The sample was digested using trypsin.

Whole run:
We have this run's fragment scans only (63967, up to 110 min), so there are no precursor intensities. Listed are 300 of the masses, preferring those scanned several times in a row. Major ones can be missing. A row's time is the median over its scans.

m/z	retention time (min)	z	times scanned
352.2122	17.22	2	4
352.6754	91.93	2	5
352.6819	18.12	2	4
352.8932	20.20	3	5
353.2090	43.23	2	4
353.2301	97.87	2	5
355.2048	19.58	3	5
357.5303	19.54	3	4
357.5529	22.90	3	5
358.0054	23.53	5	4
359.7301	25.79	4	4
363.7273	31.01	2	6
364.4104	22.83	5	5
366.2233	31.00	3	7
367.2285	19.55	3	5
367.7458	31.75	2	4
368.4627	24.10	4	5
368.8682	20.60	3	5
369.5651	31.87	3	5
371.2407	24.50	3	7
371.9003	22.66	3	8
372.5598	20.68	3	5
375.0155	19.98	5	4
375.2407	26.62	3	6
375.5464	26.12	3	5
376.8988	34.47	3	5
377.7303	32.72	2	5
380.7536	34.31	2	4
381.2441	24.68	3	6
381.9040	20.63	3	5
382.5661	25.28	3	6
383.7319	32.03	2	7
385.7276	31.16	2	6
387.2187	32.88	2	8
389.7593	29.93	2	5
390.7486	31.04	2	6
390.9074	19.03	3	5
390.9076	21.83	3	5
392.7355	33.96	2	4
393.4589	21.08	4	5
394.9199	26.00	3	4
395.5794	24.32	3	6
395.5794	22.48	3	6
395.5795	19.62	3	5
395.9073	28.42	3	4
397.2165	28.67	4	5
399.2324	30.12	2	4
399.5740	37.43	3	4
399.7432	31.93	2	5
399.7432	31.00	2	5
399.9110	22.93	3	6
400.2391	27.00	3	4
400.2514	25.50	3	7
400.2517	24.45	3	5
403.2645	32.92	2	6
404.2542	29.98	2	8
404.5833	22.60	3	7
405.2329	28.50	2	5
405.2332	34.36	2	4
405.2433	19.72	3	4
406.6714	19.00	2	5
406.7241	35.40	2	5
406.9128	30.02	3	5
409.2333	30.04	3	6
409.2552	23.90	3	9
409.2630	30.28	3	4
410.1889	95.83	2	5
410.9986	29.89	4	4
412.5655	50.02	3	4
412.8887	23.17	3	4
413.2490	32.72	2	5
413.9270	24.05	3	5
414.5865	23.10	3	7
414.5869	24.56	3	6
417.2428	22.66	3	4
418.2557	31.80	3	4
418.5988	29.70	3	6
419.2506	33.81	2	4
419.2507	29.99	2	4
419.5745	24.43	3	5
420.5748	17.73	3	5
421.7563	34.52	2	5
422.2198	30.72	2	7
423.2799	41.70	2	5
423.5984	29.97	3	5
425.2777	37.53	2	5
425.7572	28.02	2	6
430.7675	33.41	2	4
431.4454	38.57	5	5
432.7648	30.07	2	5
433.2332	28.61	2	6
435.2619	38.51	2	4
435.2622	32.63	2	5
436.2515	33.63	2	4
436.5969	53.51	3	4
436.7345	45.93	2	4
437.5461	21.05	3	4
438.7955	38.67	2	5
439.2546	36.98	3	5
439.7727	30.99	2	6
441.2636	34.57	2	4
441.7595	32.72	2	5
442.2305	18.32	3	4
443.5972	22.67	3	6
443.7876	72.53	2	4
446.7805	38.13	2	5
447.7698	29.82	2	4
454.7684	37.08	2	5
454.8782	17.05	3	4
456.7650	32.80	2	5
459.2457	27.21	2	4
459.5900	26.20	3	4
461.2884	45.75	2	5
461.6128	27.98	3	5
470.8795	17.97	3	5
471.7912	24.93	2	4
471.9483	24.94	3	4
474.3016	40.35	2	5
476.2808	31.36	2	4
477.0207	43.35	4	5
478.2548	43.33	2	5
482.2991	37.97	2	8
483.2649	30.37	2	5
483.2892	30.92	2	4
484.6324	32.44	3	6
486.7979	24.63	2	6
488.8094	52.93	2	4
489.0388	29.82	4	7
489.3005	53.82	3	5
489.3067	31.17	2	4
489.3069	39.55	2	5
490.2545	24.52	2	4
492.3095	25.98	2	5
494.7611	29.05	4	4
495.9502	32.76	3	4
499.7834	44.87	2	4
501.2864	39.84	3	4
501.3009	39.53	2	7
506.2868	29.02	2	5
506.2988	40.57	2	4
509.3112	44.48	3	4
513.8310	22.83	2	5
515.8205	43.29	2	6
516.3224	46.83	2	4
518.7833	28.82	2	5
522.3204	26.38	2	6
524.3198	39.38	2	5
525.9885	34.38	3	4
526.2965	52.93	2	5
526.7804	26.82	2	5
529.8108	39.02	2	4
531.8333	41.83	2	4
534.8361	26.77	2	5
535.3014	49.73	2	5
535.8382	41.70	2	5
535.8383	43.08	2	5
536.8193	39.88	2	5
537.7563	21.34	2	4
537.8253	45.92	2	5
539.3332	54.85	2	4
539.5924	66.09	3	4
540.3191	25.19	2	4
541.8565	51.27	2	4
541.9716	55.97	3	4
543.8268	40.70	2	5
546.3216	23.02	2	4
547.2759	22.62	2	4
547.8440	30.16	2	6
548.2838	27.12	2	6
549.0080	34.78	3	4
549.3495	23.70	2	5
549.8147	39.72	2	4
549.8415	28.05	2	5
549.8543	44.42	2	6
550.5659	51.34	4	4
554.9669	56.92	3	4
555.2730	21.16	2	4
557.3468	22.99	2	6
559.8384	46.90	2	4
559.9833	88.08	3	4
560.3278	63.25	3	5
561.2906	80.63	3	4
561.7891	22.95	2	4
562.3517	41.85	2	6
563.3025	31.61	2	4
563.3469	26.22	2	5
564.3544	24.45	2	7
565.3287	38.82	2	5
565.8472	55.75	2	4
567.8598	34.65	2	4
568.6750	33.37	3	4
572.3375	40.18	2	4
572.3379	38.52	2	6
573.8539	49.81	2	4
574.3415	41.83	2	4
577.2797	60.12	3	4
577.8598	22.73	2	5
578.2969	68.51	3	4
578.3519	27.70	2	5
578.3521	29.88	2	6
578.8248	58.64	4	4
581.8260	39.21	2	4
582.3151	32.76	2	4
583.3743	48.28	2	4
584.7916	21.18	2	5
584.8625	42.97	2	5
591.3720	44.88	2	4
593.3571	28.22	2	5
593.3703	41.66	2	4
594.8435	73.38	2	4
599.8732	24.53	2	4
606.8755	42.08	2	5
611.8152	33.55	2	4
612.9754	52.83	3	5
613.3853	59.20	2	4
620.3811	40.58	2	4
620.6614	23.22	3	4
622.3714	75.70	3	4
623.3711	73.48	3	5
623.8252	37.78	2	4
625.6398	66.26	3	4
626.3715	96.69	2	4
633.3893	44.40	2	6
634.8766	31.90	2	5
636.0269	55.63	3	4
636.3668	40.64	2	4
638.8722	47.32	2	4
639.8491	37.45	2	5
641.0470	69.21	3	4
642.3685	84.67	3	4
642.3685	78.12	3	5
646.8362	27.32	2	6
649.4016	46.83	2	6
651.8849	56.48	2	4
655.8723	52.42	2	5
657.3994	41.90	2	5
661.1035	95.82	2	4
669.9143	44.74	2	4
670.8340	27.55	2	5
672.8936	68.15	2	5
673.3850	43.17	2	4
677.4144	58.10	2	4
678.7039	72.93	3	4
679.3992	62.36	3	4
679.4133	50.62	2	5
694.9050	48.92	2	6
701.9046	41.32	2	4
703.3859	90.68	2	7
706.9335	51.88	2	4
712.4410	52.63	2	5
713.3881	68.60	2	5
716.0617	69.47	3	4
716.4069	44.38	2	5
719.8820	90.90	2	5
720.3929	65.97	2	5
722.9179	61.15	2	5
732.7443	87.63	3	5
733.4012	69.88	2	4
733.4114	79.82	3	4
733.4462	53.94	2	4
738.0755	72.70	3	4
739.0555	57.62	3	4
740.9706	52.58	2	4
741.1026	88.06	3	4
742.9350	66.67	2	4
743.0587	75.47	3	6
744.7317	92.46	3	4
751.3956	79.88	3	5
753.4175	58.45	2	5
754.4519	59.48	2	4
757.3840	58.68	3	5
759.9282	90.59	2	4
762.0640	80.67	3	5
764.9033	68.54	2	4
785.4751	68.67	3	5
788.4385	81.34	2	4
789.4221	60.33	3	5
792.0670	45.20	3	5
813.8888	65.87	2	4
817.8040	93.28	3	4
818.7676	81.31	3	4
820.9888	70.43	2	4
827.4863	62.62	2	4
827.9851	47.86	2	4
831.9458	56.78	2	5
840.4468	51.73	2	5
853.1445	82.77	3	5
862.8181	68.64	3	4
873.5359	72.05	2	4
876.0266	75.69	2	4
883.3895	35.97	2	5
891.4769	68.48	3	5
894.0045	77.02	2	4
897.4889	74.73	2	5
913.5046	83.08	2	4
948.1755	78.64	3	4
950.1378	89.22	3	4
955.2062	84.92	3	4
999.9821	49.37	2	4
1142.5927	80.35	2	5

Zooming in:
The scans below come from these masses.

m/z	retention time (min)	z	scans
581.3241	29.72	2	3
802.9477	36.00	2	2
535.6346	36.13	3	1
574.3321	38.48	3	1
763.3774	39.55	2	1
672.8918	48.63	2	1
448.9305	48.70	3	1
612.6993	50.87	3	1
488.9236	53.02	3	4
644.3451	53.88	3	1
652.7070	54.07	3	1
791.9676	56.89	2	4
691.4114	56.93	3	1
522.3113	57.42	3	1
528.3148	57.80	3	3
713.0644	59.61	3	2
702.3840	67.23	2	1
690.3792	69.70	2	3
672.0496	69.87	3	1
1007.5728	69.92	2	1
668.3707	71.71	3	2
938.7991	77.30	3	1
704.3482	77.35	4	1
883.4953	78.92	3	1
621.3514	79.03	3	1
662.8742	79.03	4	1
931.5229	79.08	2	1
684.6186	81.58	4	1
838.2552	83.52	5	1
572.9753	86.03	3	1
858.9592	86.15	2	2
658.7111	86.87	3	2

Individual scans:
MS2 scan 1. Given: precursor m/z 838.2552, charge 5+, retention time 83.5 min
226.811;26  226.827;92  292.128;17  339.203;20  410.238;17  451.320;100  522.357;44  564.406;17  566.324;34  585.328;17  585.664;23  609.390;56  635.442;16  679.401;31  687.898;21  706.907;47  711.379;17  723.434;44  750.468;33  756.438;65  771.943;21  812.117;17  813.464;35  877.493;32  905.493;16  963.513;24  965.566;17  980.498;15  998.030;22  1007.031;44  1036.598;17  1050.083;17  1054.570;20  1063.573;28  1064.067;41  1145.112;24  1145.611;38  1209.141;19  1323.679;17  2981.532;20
Leading candidate: (tmtpro)-NFIEGDK(tmtpro)VNQGDSLYQIDPAPLQAELNSAK(tmtpro)
How sure: very strong
Runners-up: none close
What each peak is: 292.13: int. YQ | 339.20: int. PLQ | 410.24: int. APLQ | 451.32: y1+ | 522.36: y2+ | 566.32: b2+ | 609.39: y3+ | 679.40: b3+ | 687.90: y10++ | 706.91: b7++ | 723.43: y4+ | 756.44: b8++ | 771.94: y12++ | 813.46: b9++ | 877.49: b10++ | 963.51: b12++ | 965.57: y6+ | 980.50: b6+ | 998.03: b13-H2O++ | 1007.03: b13++ | 1036.60: y7+ | 1054.57: b14-H2O++ | 1063.57: b14++ | 1064.07: b14++ M+1 | 1145.11: b15++ | 1145.61: b15++ M+1 | 1209.14: b16++

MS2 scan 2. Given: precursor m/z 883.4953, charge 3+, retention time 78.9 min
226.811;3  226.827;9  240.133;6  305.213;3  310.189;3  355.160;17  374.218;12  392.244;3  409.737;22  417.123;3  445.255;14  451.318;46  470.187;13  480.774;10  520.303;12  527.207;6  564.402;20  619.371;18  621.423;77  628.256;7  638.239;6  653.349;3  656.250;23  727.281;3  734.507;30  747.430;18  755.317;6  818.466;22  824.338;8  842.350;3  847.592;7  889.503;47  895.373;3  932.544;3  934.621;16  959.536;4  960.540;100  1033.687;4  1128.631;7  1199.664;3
Leading candidate: (tmtpro)-SQVQAAAPAADDGEVSLLGLK(tmtpro)
How sure: very strong
Runners-up: none close
What each peak is: 240.13: int. AAP | 305.21: cleaved tag | 355.16: int. PAAD | 392.24: b1+ | 417.12: int. DDGE | 451.32: y1+ | 470.19: int. PAADD | 520.30: b2+ | 527.21: int. PAADDG | 564.40: y2+ | 619.37: b3+ | 621.42: y3+ | 734.51: y4+ | 747.43: b4+ | 818.47: b5+ | 847.59: y5+ | 889.50: b6+ | 932.54: a7+ | 934.62: y6+ | 960.54: b7+ | 1033.69: y7+ | 1128.63: b9+ | 1199.66: b10+

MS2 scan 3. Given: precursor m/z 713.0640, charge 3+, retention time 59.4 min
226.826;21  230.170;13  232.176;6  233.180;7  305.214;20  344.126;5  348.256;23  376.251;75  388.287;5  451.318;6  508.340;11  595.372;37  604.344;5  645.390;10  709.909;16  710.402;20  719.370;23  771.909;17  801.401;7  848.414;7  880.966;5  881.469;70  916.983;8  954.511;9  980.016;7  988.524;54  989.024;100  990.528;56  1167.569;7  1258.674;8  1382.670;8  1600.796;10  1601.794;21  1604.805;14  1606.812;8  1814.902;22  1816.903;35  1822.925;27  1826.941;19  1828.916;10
Leading candidate: (tmtpro)-APMDEFK(tmtpro)DSGK(tmtpro)
How sure: very strong
Runners-up: none close
What each peak is: 305.21: cleaved tag | 344.13: int. PMD | 348.26: a1+ | 376.25: b1+ | 451.32: y1+ | 508.34: y2+ | 595.37: y3+ | 604.34: b3+ | 645.39: y6++ | 709.91: y7++ | 710.40: y4+ | 719.37: b4+ | 771.91: b8++ | 848.41: b5+ | 881.47: y10++

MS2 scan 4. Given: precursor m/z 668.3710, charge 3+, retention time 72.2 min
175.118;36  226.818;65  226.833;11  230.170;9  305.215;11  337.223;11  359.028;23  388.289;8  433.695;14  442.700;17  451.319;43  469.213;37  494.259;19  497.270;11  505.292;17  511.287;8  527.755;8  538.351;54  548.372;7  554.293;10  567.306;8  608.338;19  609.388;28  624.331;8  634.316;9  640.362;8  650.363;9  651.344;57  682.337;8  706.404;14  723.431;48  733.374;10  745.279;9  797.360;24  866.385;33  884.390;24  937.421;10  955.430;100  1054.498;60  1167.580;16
Leading candidate: (tmtpro)-FDDN(deam)SAVLINASK(tmtpro)
How sure: very strong
Runners-up: none close
What each peak is: 305.22: cleaved tag | 451.32: y1+ | 538.35: y2+ | 567.31: b2+ | 609.39: y3+ | 682.34: b3+ | 706.40: y4-NH3+ | 723.43: y4+ | 797.36: b4+ | 866.39: b5-H2O+ | 884.39: b5+ | 937.42: b6-H2O+ | 955.43: b6+ | 1054.50: b7+ | 1167.58: b8+

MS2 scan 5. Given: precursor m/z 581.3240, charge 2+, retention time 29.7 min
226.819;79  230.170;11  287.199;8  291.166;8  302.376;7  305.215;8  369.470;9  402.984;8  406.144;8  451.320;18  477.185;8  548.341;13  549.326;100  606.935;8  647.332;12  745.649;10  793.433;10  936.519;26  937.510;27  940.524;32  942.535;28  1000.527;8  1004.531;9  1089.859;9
Leading candidate: no confident match

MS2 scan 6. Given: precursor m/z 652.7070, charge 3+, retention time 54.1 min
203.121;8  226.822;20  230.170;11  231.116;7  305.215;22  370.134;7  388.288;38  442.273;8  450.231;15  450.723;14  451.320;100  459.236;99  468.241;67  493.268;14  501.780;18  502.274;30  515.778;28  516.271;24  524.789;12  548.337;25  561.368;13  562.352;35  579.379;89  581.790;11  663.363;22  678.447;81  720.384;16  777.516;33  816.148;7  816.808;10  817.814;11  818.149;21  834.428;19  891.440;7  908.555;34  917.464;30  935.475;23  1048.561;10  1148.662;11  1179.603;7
Leading candidate: K(tmtpro)DDGNTIMVVQK(tmtpro)
How sure: very strong
Runners-up: none close
What each peak is: 203.12: int. MV-CO | 231.12: int. MV | 305.22: cleaved tag | 451.32: y1+ | 459.24: b6-H2O++ | 468.24: b6++ | 515.78: b7-H2O++ | 516.27: b7-NH3++ | 548.34: b2+ | 561.37: y2-H2O+ | 562.35: y2-NH3+ | 579.38: y2+ | 581.79: b8-NH3++ | 663.36: b3+ | 678.45: y3+ | 720.38: b4+ | 777.52: y4+ | 834.43: b5+ | 908.56: y5+ | 917.46: b6-H2O+ | 935.48: b6+ | 1048.56: b7+ | 1179.60: b8+

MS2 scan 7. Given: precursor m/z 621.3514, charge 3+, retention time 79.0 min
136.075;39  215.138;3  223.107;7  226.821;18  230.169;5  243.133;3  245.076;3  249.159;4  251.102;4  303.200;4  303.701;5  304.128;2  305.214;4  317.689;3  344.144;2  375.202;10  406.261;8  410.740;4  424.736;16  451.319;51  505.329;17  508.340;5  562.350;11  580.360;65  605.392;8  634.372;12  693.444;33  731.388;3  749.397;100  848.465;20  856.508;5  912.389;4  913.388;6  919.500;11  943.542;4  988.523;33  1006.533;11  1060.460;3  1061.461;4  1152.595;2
Leading candidate: (tmtpro)-TVQ(deam)DVASYLEK(tmtpro)
How sure: very strong
Runners-up: none close
What each peak is: 136.08: imm. Y | 215.14: int. LE-CO | 223.11: int. SY-CO | 243.13: int. LE | 245.08: int. Q(deam)D | 251.10: int. SY | 305.21: cleaved tag | 344.14: int. VQ(deam)D | 406.26: b1+ | 451.32: y1+ | 505.33: b2+ | 562.35: y2-H2O+ | 580.36: y2+ | 634.37: b3+ | 693.44: y3+ | 731.39: b4-H2O+ | 749.40: b4+ | 848.47: b5+ | 856.51: y4+ | 919.50: b6+ | 943.54: y5+ | 988.52: b7-H2O+ | 1006.53: b7+

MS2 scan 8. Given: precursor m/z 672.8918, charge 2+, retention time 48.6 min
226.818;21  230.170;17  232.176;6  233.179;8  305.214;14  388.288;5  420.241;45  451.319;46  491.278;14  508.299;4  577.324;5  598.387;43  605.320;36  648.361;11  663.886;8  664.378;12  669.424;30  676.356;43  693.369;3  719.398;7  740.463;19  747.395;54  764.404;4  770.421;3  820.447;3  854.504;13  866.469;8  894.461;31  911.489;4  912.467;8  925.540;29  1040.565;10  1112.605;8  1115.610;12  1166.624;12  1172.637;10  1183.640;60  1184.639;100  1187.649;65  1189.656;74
Leading candidate: (tmtpro)-DANAAFK(tmtpro)
How sure: very strong
Runners-up: none close
What each peak is: 305.21: cleaved tag | 420.24: b1+ | 451.32: y1+ | 491.28: b2+ | 577.32: a3+ | 598.39: y2+ | 605.32: b3+ | 648.36: a4+ | 663.89: p-H2O++ | 664.38: p-NH3++ | 669.42: y3+ | 676.36: b4+ | 719.40: a5+ | 740.46: y4+ | 747.40: b5+ | 854.50: y5+ | 866.47: a6+ | 894.46: b6+ | 925.54: y6+

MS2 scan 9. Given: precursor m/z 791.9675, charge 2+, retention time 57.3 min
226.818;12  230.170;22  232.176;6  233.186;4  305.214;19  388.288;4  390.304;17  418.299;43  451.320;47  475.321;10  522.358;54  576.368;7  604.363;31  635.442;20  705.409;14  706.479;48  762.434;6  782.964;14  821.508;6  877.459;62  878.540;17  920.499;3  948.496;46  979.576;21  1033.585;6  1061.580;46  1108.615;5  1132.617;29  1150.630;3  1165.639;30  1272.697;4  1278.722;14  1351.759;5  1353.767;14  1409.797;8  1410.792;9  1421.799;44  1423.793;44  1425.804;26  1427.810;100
Leading candidate: (tmtpro)-LGETGDAIAK(tmtpro)
How sure: very strong
Runners-up: none close
What each peak is: 305.21: cleaved tag | 390.30: a1+ | 418.30: b1+ | 451.32: y1+ | 475.32: b2+ | 522.36: y2+ | 576.37: a3+ | 604.36: b3+ | 635.44: y3+ | 705.41: b4+ | 706.48: y4+ | 762.43: b5+ | 782.96: p-H2O++ | 821.51: y5+ | 877.46: b6+ | 920.50: a7+ | 948.50: b7+ | 979.58: y7+ | 1033.59: a8+ | 1061.58: b8+ | 1108.62: y8+ | 1132.62: b9+ | 1165.64: y9+

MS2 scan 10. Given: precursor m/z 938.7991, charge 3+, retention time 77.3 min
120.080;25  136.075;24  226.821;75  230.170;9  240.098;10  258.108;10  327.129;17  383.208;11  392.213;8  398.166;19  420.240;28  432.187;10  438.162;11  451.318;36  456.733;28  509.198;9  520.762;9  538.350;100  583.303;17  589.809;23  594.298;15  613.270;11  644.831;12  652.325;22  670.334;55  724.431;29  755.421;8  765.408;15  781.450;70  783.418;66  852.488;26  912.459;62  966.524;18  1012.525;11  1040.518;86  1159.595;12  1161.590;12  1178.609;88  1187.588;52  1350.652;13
Leading candidate: (tmtpro)-DYSLEQFYGTQPDNAGWSK(tmtpro)
How sure: very strong
Runners-up: none close
What each peak is: 120.08: imm. F | 136.08: imm. Y | 240.10: int. EQ-H2O | 258.11: int. EQ | 327.13: int. PDN | 398.17: int. PDNA | 420.24: b1+ | 451.32: y1+ | 538.35: y2+ | 583.30: b2+ | 589.81: y8++ | 644.83: y9-H2O++ | 652.33: b3-H2O+ | 670.33: b3+ | 724.43: y3+ | 755.42: a4+ | 765.41: b4-H2O+ | 781.45: y4+ | 783.42: b4+ | 852.49: y5+ | 912.46: b5+ | 966.52: y6+ | 1012.53: a6+ | 1040.52: b6+ | 1159.60: a7+ | 1161.59: y8-NH3+ | 1178.61: y8+ | 1187.59: b7+ | 1350.65: b8+

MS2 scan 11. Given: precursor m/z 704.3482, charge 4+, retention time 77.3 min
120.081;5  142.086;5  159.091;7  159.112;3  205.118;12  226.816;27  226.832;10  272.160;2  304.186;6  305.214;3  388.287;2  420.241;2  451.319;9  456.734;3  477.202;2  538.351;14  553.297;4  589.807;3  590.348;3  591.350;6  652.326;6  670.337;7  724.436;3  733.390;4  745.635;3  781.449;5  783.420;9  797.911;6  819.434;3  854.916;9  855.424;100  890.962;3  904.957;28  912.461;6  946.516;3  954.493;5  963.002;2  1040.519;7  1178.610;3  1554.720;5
The same neutral mass as scan 10, at another charge and at about the same time. Recurring here: that scan's b5+, b6+, y1+, y2+, y3+, y4+, y8+ and y8++.
Leading candidate: (tmtpro)-DYSLEQFYGTQPDNAGWSK(tmtpro)
How sure: strong
Runners-up: none close
What each peak is: 120.08: imm. F | 159.09: imm. W | 305.21: cleaved tag | 420.24: b1+ | 451.32: y1+ | 538.35: y2+ | 589.81: y8++ | 652.33: b3-H2O+ | 670.34: b3+ | 724.44: y3+ | 781.45: y4+ | 783.42: b4+ | 912.46: b5+ | 1040.52: b6+ | 1178.61: y8+

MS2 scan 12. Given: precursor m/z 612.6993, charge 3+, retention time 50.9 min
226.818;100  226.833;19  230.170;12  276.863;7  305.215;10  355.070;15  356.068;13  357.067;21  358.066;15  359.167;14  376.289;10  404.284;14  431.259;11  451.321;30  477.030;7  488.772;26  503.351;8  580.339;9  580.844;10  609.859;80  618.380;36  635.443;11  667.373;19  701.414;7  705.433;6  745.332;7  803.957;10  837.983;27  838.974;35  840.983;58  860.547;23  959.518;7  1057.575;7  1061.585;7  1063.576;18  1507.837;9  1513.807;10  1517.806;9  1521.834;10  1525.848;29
Leading candidate: (tmtpro)-VVN(deam)SRDPQALK(tmtpro)
How sure: very strong
Runners-up: none close
What each peak is: 305.22: cleaved tag | 359.17: int. N(deam)SR | 376.29: a1+ | 404.28: b1+ | 431.26: b5++ | 451.32: y1+ | 488.77: b6++ | 503.35: b2+ | 609.86: y8++ | 618.38: b3+ | 635.44: y3+ | 667.37: y9++ | 860.55: y5+ | 959.52: b6-NH3+

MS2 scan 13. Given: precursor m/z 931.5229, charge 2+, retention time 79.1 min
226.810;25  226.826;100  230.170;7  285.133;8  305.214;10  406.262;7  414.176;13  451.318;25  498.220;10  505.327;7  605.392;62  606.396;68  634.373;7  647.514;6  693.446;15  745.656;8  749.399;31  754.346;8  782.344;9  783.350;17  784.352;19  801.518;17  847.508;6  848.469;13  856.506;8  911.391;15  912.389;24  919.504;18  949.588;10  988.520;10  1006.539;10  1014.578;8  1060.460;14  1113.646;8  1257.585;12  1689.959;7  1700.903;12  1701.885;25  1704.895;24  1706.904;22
Same neutral mass as scan 7, in a different charge state and at about the same time. Recurring here: scan 7's b3+, b4+, b5+, b6+, b7+, y1+, y3+ and y4+.
Leading candidate: (tmtpro)-TVQ(deam)DVASYLEK(tmtpro)
How sure: very strong
Runners-up: none close
What each peak is: 305.21: cleaved tag | 406.26: b1+ | 451.32: y1+ | 505.33: b2+ | 634.37: b3+ | 693.45: y3+ | 749.40: b4+ | 848.47: b5+ | 856.51: y4+ | 919.50: b6+ | 988.52: b7-H2O+ | 1006.54: b7+ | 1014.58: y6+ | 1113.65: y7+

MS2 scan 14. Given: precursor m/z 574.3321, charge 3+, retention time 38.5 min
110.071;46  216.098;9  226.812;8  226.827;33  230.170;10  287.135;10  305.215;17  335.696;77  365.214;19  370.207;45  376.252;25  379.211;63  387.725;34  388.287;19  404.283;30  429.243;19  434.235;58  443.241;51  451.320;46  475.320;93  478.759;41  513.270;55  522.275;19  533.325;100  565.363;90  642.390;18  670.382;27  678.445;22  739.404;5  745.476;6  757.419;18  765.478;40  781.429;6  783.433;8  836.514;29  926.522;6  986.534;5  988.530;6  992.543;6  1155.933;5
Leading candidate: (tmtpro)-VEHSQASINK(tmtpro)
How sure: very strong
Runners-up: none close
What each peak is: 110.07: imm. H | 216.10: int. SQ | 287.14: int. SQA | 305.22: cleaved tag | 335.70: b3++ | 370.21: b4-H2O++ | 379.21: b4++ | 404.28: b1+ | 434.24: b5-H2O++ | 443.24: b5++ | 451.32: y1+ | 478.76: b6++ | 513.27: b7-H2O++ | 522.28: b7++ | 533.33: b2+ | 565.36: y2+ | 642.39: a3+ | 670.38: b3+ | 678.45: y3+ | 739.40: b4-H2O+ | 757.42: b4+ | 765.48: y4+ | 836.51: y5+

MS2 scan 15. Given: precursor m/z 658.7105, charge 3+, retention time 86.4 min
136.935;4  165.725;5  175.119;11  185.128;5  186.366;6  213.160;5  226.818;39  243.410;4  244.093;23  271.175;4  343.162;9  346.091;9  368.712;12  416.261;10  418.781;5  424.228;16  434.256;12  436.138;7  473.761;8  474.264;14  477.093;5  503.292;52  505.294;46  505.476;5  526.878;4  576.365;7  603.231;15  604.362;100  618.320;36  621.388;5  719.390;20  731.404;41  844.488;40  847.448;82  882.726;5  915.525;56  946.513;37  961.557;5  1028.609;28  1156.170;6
Leading candidate: (tmtpro)-EAVN(deam)QVIALLDSGALR
How sure: very strong
Runners-up: none close
What each peak is: 175.12: y1+ | 185.13: int. IA | 213.16: int. VI | 244.09: int. N(deam)Q | 271.18: y2-NH3+ | 343.16: int. VN(deam)Q | 416.26: y4+ | 434.26: b1+ | 503.29: y5+ | 505.29: b2+ | 576.37: a3+ | 604.36: b3+ | 618.32: y6+ | 719.39: b4+ | 731.40: y7+ | 844.49: y8+ | 847.45: b5+ | 915.53: y9+ | 946.51: b6+ | 1028.61: y10+

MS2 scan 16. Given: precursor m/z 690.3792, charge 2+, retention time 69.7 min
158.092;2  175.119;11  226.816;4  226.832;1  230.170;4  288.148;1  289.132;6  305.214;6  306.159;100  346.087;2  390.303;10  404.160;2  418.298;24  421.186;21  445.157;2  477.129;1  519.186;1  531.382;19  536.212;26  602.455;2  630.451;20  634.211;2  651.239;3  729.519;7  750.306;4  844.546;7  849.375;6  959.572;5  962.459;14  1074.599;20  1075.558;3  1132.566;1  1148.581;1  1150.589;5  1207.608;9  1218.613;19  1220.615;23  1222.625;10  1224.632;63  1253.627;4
Leading candidate: (tmtpro)-ILVVDDDMR
How sure: very strong
Runners-up: none close
What each peak is: 158.09: y1-NH3+ | 175.12: y1+ | 288.15: y2-H2O+ | 289.13: y2-NH3+ | 305.21: cleaved tag | 306.16: y2+ | 346.09: int. DDD | 390.30: a1+ | 404.16: y3-NH3+ | 418.30: b1+ | 421.19: y3+ | 445.16: int. VDDD | 477.13: int. DDDM | 519.19: y4-NH3+ | 531.38: b2+ | 536.21: y4+ | 602.46: a3+ | 630.45: b3+ | 634.21: y5-NH3+ | 651.24: y5+ | 729.52: b4+ | 750.31: y6+ | 844.55: b5+ | 849.38: y7+ | 959.57: b6+ | 962.46: y8+ | 1074.60: b7+

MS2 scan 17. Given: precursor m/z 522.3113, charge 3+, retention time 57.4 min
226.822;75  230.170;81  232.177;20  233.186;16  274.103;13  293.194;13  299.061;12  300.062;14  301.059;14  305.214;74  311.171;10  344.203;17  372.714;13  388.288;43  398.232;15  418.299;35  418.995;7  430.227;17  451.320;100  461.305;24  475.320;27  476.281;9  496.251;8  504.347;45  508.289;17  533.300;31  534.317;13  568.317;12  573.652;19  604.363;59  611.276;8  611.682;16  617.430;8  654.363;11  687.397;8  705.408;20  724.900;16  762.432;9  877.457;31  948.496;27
Leading candidate: no peptide assigned

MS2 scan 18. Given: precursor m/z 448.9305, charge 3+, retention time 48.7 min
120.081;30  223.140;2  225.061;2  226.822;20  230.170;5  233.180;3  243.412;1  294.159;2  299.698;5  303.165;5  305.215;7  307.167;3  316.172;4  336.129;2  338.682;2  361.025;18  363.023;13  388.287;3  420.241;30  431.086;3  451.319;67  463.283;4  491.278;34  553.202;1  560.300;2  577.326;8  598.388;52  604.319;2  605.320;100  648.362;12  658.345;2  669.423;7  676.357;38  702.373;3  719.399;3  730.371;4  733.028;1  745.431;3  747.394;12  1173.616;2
Same neutral mass as scan 8, at another charge and at about the same time. Shared peaks include scan 8's b1+, b2+, b3+, b4+, b5+, y1+, y2+ and y3+.
Leading candidate: (tmtpro)-DANAAFK(tmtpro)
How sure: very strong
Runners-up: none close
What each peak is: 120.08: imm. F | 299.70: y2++ | 305.22: cleaved tag | 420.24: b1+ | 451.32: y1+ | 491.28: b2+ | 577.33: a3+ | 598.39: y2+ | 605.32: b3+ | 648.36: a4+ | 658.35: b4-H2O+ | 669.42: y3+ | 676.36: b4+ | 719.40: a5+ | 730.37: b5-NH3+ | 747.39: b5+

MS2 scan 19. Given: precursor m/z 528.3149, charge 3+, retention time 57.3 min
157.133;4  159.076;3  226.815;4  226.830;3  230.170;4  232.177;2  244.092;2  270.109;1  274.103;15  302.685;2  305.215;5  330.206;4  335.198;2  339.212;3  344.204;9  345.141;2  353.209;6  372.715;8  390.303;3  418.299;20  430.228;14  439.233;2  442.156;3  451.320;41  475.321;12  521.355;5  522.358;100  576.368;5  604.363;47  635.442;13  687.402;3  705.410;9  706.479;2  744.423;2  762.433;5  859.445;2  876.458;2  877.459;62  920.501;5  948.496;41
The same neutral mass as scan 9, in a different charge state and at about the same time. Recurring here: scan 9's b4+, b5+, b6+, b7+, y1+, y2+, y3+ and y4+.
Leading candidate: (tmtpro)-LGETGDAIAK(tmtpro)
How sure: very strong
Runners-up: none close
What each peak is: 159.08: int. TG | 244.09: int. GDA | 274.10: int. TGD | 305.22: cleaved tag | 345.14: int. GETG | 390.30: a1+ | 418.30: b1+ | 451.32: y1+ | 475.32: b2+ | 522.36: y2+ | 576.37: a3+ | 604.36: b3+ | 635.44: y3+ | 687.40: b4-H2O+ | 705.41: b4+ | 706.48: y4+ | 744.42: b5-H2O+ | 762.43: b5+ | 859.45: b6-H2O+ | 877.46: b6+ | 920.50: a7+ | 948.50: b7+

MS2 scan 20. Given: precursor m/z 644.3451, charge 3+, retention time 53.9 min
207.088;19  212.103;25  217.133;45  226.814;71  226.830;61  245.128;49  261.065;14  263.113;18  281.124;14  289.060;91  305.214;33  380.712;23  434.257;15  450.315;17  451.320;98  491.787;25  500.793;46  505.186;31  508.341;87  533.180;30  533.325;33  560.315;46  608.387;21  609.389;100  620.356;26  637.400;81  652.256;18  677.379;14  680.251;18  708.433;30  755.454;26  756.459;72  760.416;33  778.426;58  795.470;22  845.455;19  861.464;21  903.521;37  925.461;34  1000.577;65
Leading candidate: (tmtpro)-EVSGTM(ox)PNSAWK(tmtpro)
How sure: very strong
Runners-up: none close
What each peak is: 305.21: cleaved tag | 434.26: b1+ | 451.32: y1+ | 533.33: b2+ | 620.36: b3+ | 637.40: y2+ | 677.38: b4+ | 708.43: y3+ | 760.42: b5-H2O+ | 778.43: b5+ | 795.47: y4+ | 861.46: b6-CH4SO+ | 925.46: b6+

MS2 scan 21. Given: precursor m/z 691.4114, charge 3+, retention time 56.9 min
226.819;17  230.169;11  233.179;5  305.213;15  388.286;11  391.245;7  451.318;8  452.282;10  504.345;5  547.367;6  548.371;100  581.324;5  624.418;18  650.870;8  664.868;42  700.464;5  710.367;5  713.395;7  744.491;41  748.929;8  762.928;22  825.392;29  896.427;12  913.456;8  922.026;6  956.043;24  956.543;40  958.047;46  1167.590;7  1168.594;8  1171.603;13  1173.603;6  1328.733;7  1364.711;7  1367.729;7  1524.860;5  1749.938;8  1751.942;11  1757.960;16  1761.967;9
Leading candidate: (tmtpro)-FEEDAK(tmtpro)PVPK(tmtpro)
How sure: very strong
Runners-up: none close
What each peak is: 305.21: cleaved tag | 451.32: y1+ | 452.28: b1+ | 504.35: int. AK(tmtpro) | 548.37: y2+ | 581.32: b2+ | 624.42: y6++ | 664.87: b6++ | 700.46: int. AK(tmtpro)PV | 710.37: b3+ | 713.40: b7++ | 744.49: y4+ | 762.93: b8++ | 825.39: b4+ | 896.43: b5+ | 1328.73: b6+ | 1524.86: b8+

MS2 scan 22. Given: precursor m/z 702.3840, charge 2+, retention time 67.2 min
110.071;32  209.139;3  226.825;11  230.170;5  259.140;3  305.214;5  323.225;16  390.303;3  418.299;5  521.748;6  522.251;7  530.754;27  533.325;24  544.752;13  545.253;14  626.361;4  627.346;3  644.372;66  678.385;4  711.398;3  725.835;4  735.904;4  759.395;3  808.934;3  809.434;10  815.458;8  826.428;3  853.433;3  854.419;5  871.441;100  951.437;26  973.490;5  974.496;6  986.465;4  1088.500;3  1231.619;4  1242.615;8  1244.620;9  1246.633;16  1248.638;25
Leading candidate: (tmtpro)-IDPNAWVER
How sure: strong
Runners-up: none close
What each peak is: 305.21: cleaved tag | 390.30: a1+ | 418.30: b1+ | 533.33: b2+ | 815.46: b5+ | 853.43: y7-H2O+ | 854.42: y7-NH3+ | 871.44: y7+ | 986.47: y8+

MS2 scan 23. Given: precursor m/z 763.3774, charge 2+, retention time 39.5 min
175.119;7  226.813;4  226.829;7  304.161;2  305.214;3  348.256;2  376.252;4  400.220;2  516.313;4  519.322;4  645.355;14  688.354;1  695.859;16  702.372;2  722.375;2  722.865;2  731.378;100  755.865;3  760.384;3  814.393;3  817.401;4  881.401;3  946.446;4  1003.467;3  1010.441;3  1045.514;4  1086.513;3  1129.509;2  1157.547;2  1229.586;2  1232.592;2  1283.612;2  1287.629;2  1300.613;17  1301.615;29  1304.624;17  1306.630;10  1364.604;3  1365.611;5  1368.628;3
Leading candidate: (tmtpro)-AM(ox)NEDEVIER
How sure: very strong
Runners-up: none close
What each peak is: 175.12: y1+ | 304.16: y2+ | 305.21: cleaved tag | 348.26: a1+ | 376.25: b1+ | 400.22: y3-NH3+ | 516.31: y4+ | 645.36: y5+ | 702.37: b4-CH4SO+ | 731.38: p-CH4SO++ | 760.38: y6+ | 817.40: b5-CH4SO+ | 881.40: b5+ | 946.45: b6-CH4SO+ | 1003.47: y8+ | 1010.44: b6+ | 1045.51: b7-CH4SO+ | 1287.63: b9-CH4SO+

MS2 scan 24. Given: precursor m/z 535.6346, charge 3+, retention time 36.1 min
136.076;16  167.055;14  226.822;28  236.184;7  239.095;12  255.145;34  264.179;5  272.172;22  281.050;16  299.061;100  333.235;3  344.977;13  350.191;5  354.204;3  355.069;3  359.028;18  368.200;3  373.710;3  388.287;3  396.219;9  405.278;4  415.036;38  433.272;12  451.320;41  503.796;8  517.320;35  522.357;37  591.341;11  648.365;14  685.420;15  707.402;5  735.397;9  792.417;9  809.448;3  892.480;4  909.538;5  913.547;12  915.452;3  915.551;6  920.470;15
Leading candidate: (tmtpro)-QTGGSGQYAK(tmtpro)
How sure: very strong
Runners-up: none close
What each peak is: 136.08: imm. Y | 405.28: a1+ | 433.27: b1+ | 451.32: y1+ | 522.36: y2+ | 591.34: b3+ | 648.37: b4+ | 685.42: y3+ | 707.40: a5+ | 735.40: b5+ | 792.42: b6+ | 892.48: a7+ | 920.47: b7+

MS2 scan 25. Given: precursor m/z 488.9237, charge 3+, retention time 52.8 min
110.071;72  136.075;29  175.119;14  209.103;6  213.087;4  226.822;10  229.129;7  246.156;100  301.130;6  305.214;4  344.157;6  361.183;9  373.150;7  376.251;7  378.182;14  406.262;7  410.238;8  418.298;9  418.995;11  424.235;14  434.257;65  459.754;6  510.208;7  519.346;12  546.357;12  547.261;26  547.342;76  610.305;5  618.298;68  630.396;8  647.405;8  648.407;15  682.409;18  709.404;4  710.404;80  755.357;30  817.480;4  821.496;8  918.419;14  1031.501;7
Leading candidate: (tmtpro)-EIYHAWDAR
How sure: very strong
Runners-up: none close
What each peak is: 110.07: imm. H | 136.08: imm. Y | 175.12: y1+ | 209.10: int. HA | 229.13: y2-NH3+ | 246.16: y2+ | 301.13: int. YH | 305.21: cleaved tag | 344.16: y3-NH3+ | 361.18: y3+ | 373.15: int. AWD | 378.18: y6++ | 406.26: a1+ | 424.24: b4++ | 434.26: b1+ | 459.75: b5++ | 510.21: int. HAWD | 519.35: a2+ | 547.26: y4+ | 547.34: b2+ | 610.31: b7++ | 618.30: y5+ | 682.41: a3+ | 710.40: b3+ | 755.36: y6+ | 918.42: y7+ | 1031.50: y8+

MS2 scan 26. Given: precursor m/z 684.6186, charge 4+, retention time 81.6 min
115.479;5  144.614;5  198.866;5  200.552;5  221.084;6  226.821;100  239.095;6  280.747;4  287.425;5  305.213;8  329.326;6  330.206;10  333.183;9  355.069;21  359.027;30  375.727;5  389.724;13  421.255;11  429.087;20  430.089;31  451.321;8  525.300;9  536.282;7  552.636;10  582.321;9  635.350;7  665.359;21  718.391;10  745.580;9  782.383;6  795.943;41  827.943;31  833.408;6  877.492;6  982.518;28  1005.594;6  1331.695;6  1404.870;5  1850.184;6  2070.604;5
Leading candidate: (tmtpro)-GYGTLADVPEK(tmtpro)VDM(ox)VDVFR
How sure: strong
Runners-up: none close
What each peak is: 305.21: cleaved tag | 421.26: y3+ | 525.30: b2+ | 536.28: y4+ | 582.32: b3+ | 635.35: y5+ | 665.36: b4-H2O+ | 718.39: y6-CH4SO+ | 782.38: y6+ | 795.94: y11-CH4SO++ | 827.94: y11++ | 982.52: b7+

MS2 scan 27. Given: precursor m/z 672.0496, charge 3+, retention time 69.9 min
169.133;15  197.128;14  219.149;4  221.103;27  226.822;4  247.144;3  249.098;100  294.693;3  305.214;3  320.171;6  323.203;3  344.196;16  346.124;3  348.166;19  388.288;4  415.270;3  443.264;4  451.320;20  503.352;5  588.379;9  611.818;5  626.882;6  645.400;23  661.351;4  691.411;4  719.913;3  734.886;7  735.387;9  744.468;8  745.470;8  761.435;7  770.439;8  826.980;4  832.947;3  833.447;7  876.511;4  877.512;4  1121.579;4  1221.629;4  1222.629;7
Leading candidate: (tmtpro)-VVMGEK(tmtpro)EGTLITE
How sure: strong
Runners-up: none close
What each peak is: 305.21: cleaved tag | 503.35: b2+ | 626.88: b6++ | 691.41: b4+ | 719.91: b8++ | 761.44: b9-H2O++ | 770.44: b9++ | 826.98: b10++

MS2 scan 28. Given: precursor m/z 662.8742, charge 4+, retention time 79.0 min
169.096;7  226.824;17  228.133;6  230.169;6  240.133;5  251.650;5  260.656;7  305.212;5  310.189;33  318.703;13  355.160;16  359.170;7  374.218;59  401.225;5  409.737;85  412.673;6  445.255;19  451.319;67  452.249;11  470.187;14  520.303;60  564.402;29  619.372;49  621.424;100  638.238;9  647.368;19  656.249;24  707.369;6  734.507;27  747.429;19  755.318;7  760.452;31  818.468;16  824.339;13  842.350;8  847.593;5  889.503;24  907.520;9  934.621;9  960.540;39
Same neutral mass as scan 2, at another charge and at about the same time. Shared peaks include scan 2's b6+, b7+, y1+, y2+, y3+, y4+, y5+ and y6+.
Leading candidate: (tmtpro)-SQVQAAAPAADDGEVSLLGLK(tmtpro)
How sure: very strong
Runners-up: none close
What each peak is: 169.10: int. AP | 228.13: int. QV | 240.13: int. AAP | 305.21: cleaved tag | 355.16: int. PAAD | 451.32: y1+ | 470.19: int. PAADD | 520.30: b2+ | 564.40: y2+ | 619.37: b3+ | 621.42: y3+ | 734.51: y4+ | 747.43: b4+ | 818.47: b5+ | 847.59: y5+ | 889.50: b6+ | 934.62: y6+ | 960.54: b7+

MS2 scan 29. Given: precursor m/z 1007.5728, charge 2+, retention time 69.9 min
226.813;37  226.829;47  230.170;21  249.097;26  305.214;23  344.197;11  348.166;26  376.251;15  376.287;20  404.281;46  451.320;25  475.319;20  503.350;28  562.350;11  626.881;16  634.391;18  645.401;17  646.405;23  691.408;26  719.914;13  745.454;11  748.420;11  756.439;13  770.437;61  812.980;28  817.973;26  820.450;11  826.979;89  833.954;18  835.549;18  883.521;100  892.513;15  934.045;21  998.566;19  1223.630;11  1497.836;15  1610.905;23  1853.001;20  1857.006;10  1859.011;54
The same neutral mass as scan 27, at another charge and at about the same time. Shared peaks include that scan's b2+, b4+, b6++, b8++, b9++ and b10++.
Leading candidate: (tmtpro)-VVMGEK(tmtpro)EGTLITE
How sure: very strong
Runners-up: none close
What each peak is: 305.21: cleaved tag | 376.29: a1+ | 404.28: b1+ | 503.35: b2+ | 562.35: int. EK(tmtpro) | 626.88: b6++ | 634.39: b3+ | 691.41: b4+ | 719.91: b8++ | 770.44: b9++ | 817.97: b10-H2O++ | 820.45: b5+ | 826.98: b10++ | 883.52: b11++ | 934.05: b12++ | 998.57: p-H2O++

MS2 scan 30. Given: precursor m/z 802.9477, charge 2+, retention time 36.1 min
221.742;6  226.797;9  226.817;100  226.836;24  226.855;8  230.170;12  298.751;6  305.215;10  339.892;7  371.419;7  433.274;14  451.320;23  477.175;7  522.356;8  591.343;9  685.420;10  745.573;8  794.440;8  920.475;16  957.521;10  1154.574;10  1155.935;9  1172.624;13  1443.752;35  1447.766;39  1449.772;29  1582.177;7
Same neutral mass as scan 24, in a different charge state and at about the same time. The peaks in common include scan 24's b1+, b3+, b7+, y1+, y2+ and y3+.
Leading candidate: (tmtpro)-QTGGSGQYAK(tmtpro)
How sure: very strong
Runners-up: none close
What each peak is: 305.22: cleaved tag | 433.27: b1+ | 451.32: y1+ | 522.36: y2+ | 591.34: b3+ | 685.42: y3+ | 794.44: p-NH3++ | 920.48: b7+ | 1154.57: b9+ | 1172.62: y9+

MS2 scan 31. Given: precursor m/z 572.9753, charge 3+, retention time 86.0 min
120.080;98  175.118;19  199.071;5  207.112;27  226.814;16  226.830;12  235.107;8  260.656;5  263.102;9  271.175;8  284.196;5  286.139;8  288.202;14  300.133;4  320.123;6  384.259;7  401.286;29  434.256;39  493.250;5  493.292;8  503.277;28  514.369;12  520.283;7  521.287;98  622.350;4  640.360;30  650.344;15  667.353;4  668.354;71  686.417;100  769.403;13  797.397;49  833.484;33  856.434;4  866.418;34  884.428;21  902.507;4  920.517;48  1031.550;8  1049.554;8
Leading candidate: (tmtpro)-ESFESFDGLLLR
How sure: very strong
Runners-up: none close
What each peak is: 120.08: imm. F | 175.12: y1+ | 207.11: int. SF-CO | 235.11: int. SF | 263.10: int. FD | 271.18: y2-NH3+ | 284.20: int. GLL | 286.14: int. DGL | 288.20: y2+ | 320.12: int. FDG | 384.26: y3-NH3+ | 401.29: y3+ | 434.26: b1+ | 493.29: a2+ | 503.28: b2-H2O+ | 514.37: y4+ | 521.29: b2+ | 640.36: a3+ | 650.34: b3-H2O+ | 668.35: b3+ | 686.42: y6+ | 769.40: a4+ | 797.40: b4+ | 833.48: y7+ | 856.43: a5+ | 866.42: b5-H2O+ | 884.43: b5+ | 902.51: y8-H2O+ | 920.52: y8+ | 1031.55: y9-H2O+ | 1049.55: y9+

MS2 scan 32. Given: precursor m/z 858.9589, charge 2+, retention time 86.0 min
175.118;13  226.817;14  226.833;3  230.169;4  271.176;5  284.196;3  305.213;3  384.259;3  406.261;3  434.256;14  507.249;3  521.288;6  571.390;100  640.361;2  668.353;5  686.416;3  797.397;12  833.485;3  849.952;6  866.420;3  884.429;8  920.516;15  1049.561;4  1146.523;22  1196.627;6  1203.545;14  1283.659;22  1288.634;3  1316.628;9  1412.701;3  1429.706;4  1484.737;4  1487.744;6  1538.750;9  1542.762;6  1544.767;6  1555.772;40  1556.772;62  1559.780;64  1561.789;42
The same neutral mass as scan 31, in a different charge state and at about the same time. Shared peaks include scan 31's b3+, b4+, b5+, y1+, y6+, y7+, y8+ and y9+.
Leading candidate: (tmtpro)-ESFESFDGLLLR
How sure: very strong
Runners-up: none close
What each peak is: 175.12: y1+ | 271.18: y2-NH3+ | 284.20: int. GLL | 305.21: cleaved tag | 384.26: y3-NH3+ | 406.26: a1+ | 434.26: b1+ | 521.29: b2+ | 571.39: y5+ | 640.36: a3+ | 668.35: b3+ | 686.42: y6+ | 797.40: b4+ | 833.49: y7+ | 849.95: p-H2O++ | 866.42: b5-H2O+ | 884.43: b5+ | 920.52: y8+ | 1049.56: y9+ | 1146.52: b7+ | 1196.63: y10+ | 1203.55: b8+ | 1283.66: y11+ | 1288.63: a9+ | 1316.63: b9+ | 1429.71: b10+

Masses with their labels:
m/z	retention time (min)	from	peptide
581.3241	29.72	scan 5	unknown
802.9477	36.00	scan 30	(tmtpro)-QTGGSGQYAK(tmtpro)
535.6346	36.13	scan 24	(tmtpro)-QTGGSGQYAK(tmtpro)
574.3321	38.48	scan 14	(tmtpro)-VEHSQASINK(tmtpro)
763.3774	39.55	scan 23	(tmtpro)-AM(ox)NEDEVIER
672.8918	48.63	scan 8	(tmtpro)-DANAAFK(tmtpro)
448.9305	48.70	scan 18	(tmtpro)-DANAAFK(tmtpro)
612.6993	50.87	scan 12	(tmtpro)-VVN(deam)SRDPQALK(tmtpro)
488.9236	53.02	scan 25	(tmtpro)-EIYHAWDAR
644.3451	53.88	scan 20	(tmtpro)-EVSGTM(ox)PNSAWK(tmtpro)
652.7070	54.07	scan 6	K(tmtpro)DDGNTIMVVQK(tmtpro)
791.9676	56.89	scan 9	(tmtpro)-LGETGDAIAK(tmtpro)
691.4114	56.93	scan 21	(tmtpro)-FEEDAK(tmtpro)PVPK(tmtpro)
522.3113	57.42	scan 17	unknown
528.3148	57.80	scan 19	(tmtpro)-LGETGDAIAK(tmtpro)
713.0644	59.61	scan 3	(tmtpro)-APMDEFK(tmtpro)DSGK(tmtpro)
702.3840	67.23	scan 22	(tmtpro)-IDPNAWVER
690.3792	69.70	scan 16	(tmtpro)-ILVVDDDMR
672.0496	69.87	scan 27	(tmtpro)-VVMGEK(tmtpro)EGTLITE
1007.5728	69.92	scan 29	(tmtpro)-VVMGEK(tmtpro)EGTLITE
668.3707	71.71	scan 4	(tmtpro)-FDDN(deam)SAVLINASK(tmtpro)
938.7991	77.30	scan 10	(tmtpro)-DYSLEQFYGTQPDNAGWSK(tmtpro)
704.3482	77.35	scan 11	(tmtpro)-DYSLEQFYGTQPDNAGWSK(tmtpro)
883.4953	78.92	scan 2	(tmtpro)-SQVQAAAPAADDGEVSLLGLK(tmtpro)
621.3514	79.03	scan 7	(tmtpro)-TVQ(deam)DVASYLEK(tmtpro)
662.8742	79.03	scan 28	(tmtpro)-SQVQAAAPAADDGEVSLLGLK(tmtpro)
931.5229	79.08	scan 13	(tmtpro)-TVQ(deam)DVASYLEK(tmtpro)
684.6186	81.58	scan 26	(tmtpro)-GYGTLADVPEK(tmtpro)VDM(ox)VDVFR
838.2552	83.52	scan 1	(tmtpro)-NFIEGDK(tmtpro)VNQGDSLYQIDPAPLQAELNSAK(tmtpro)
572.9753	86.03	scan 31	(tmtpro)-ESFESFDGLLLR
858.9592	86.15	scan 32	(tmtpro)-ESFESFDGLLLR
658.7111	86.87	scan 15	(tmtpro)-EAVN(deam)QVIALLDSGALR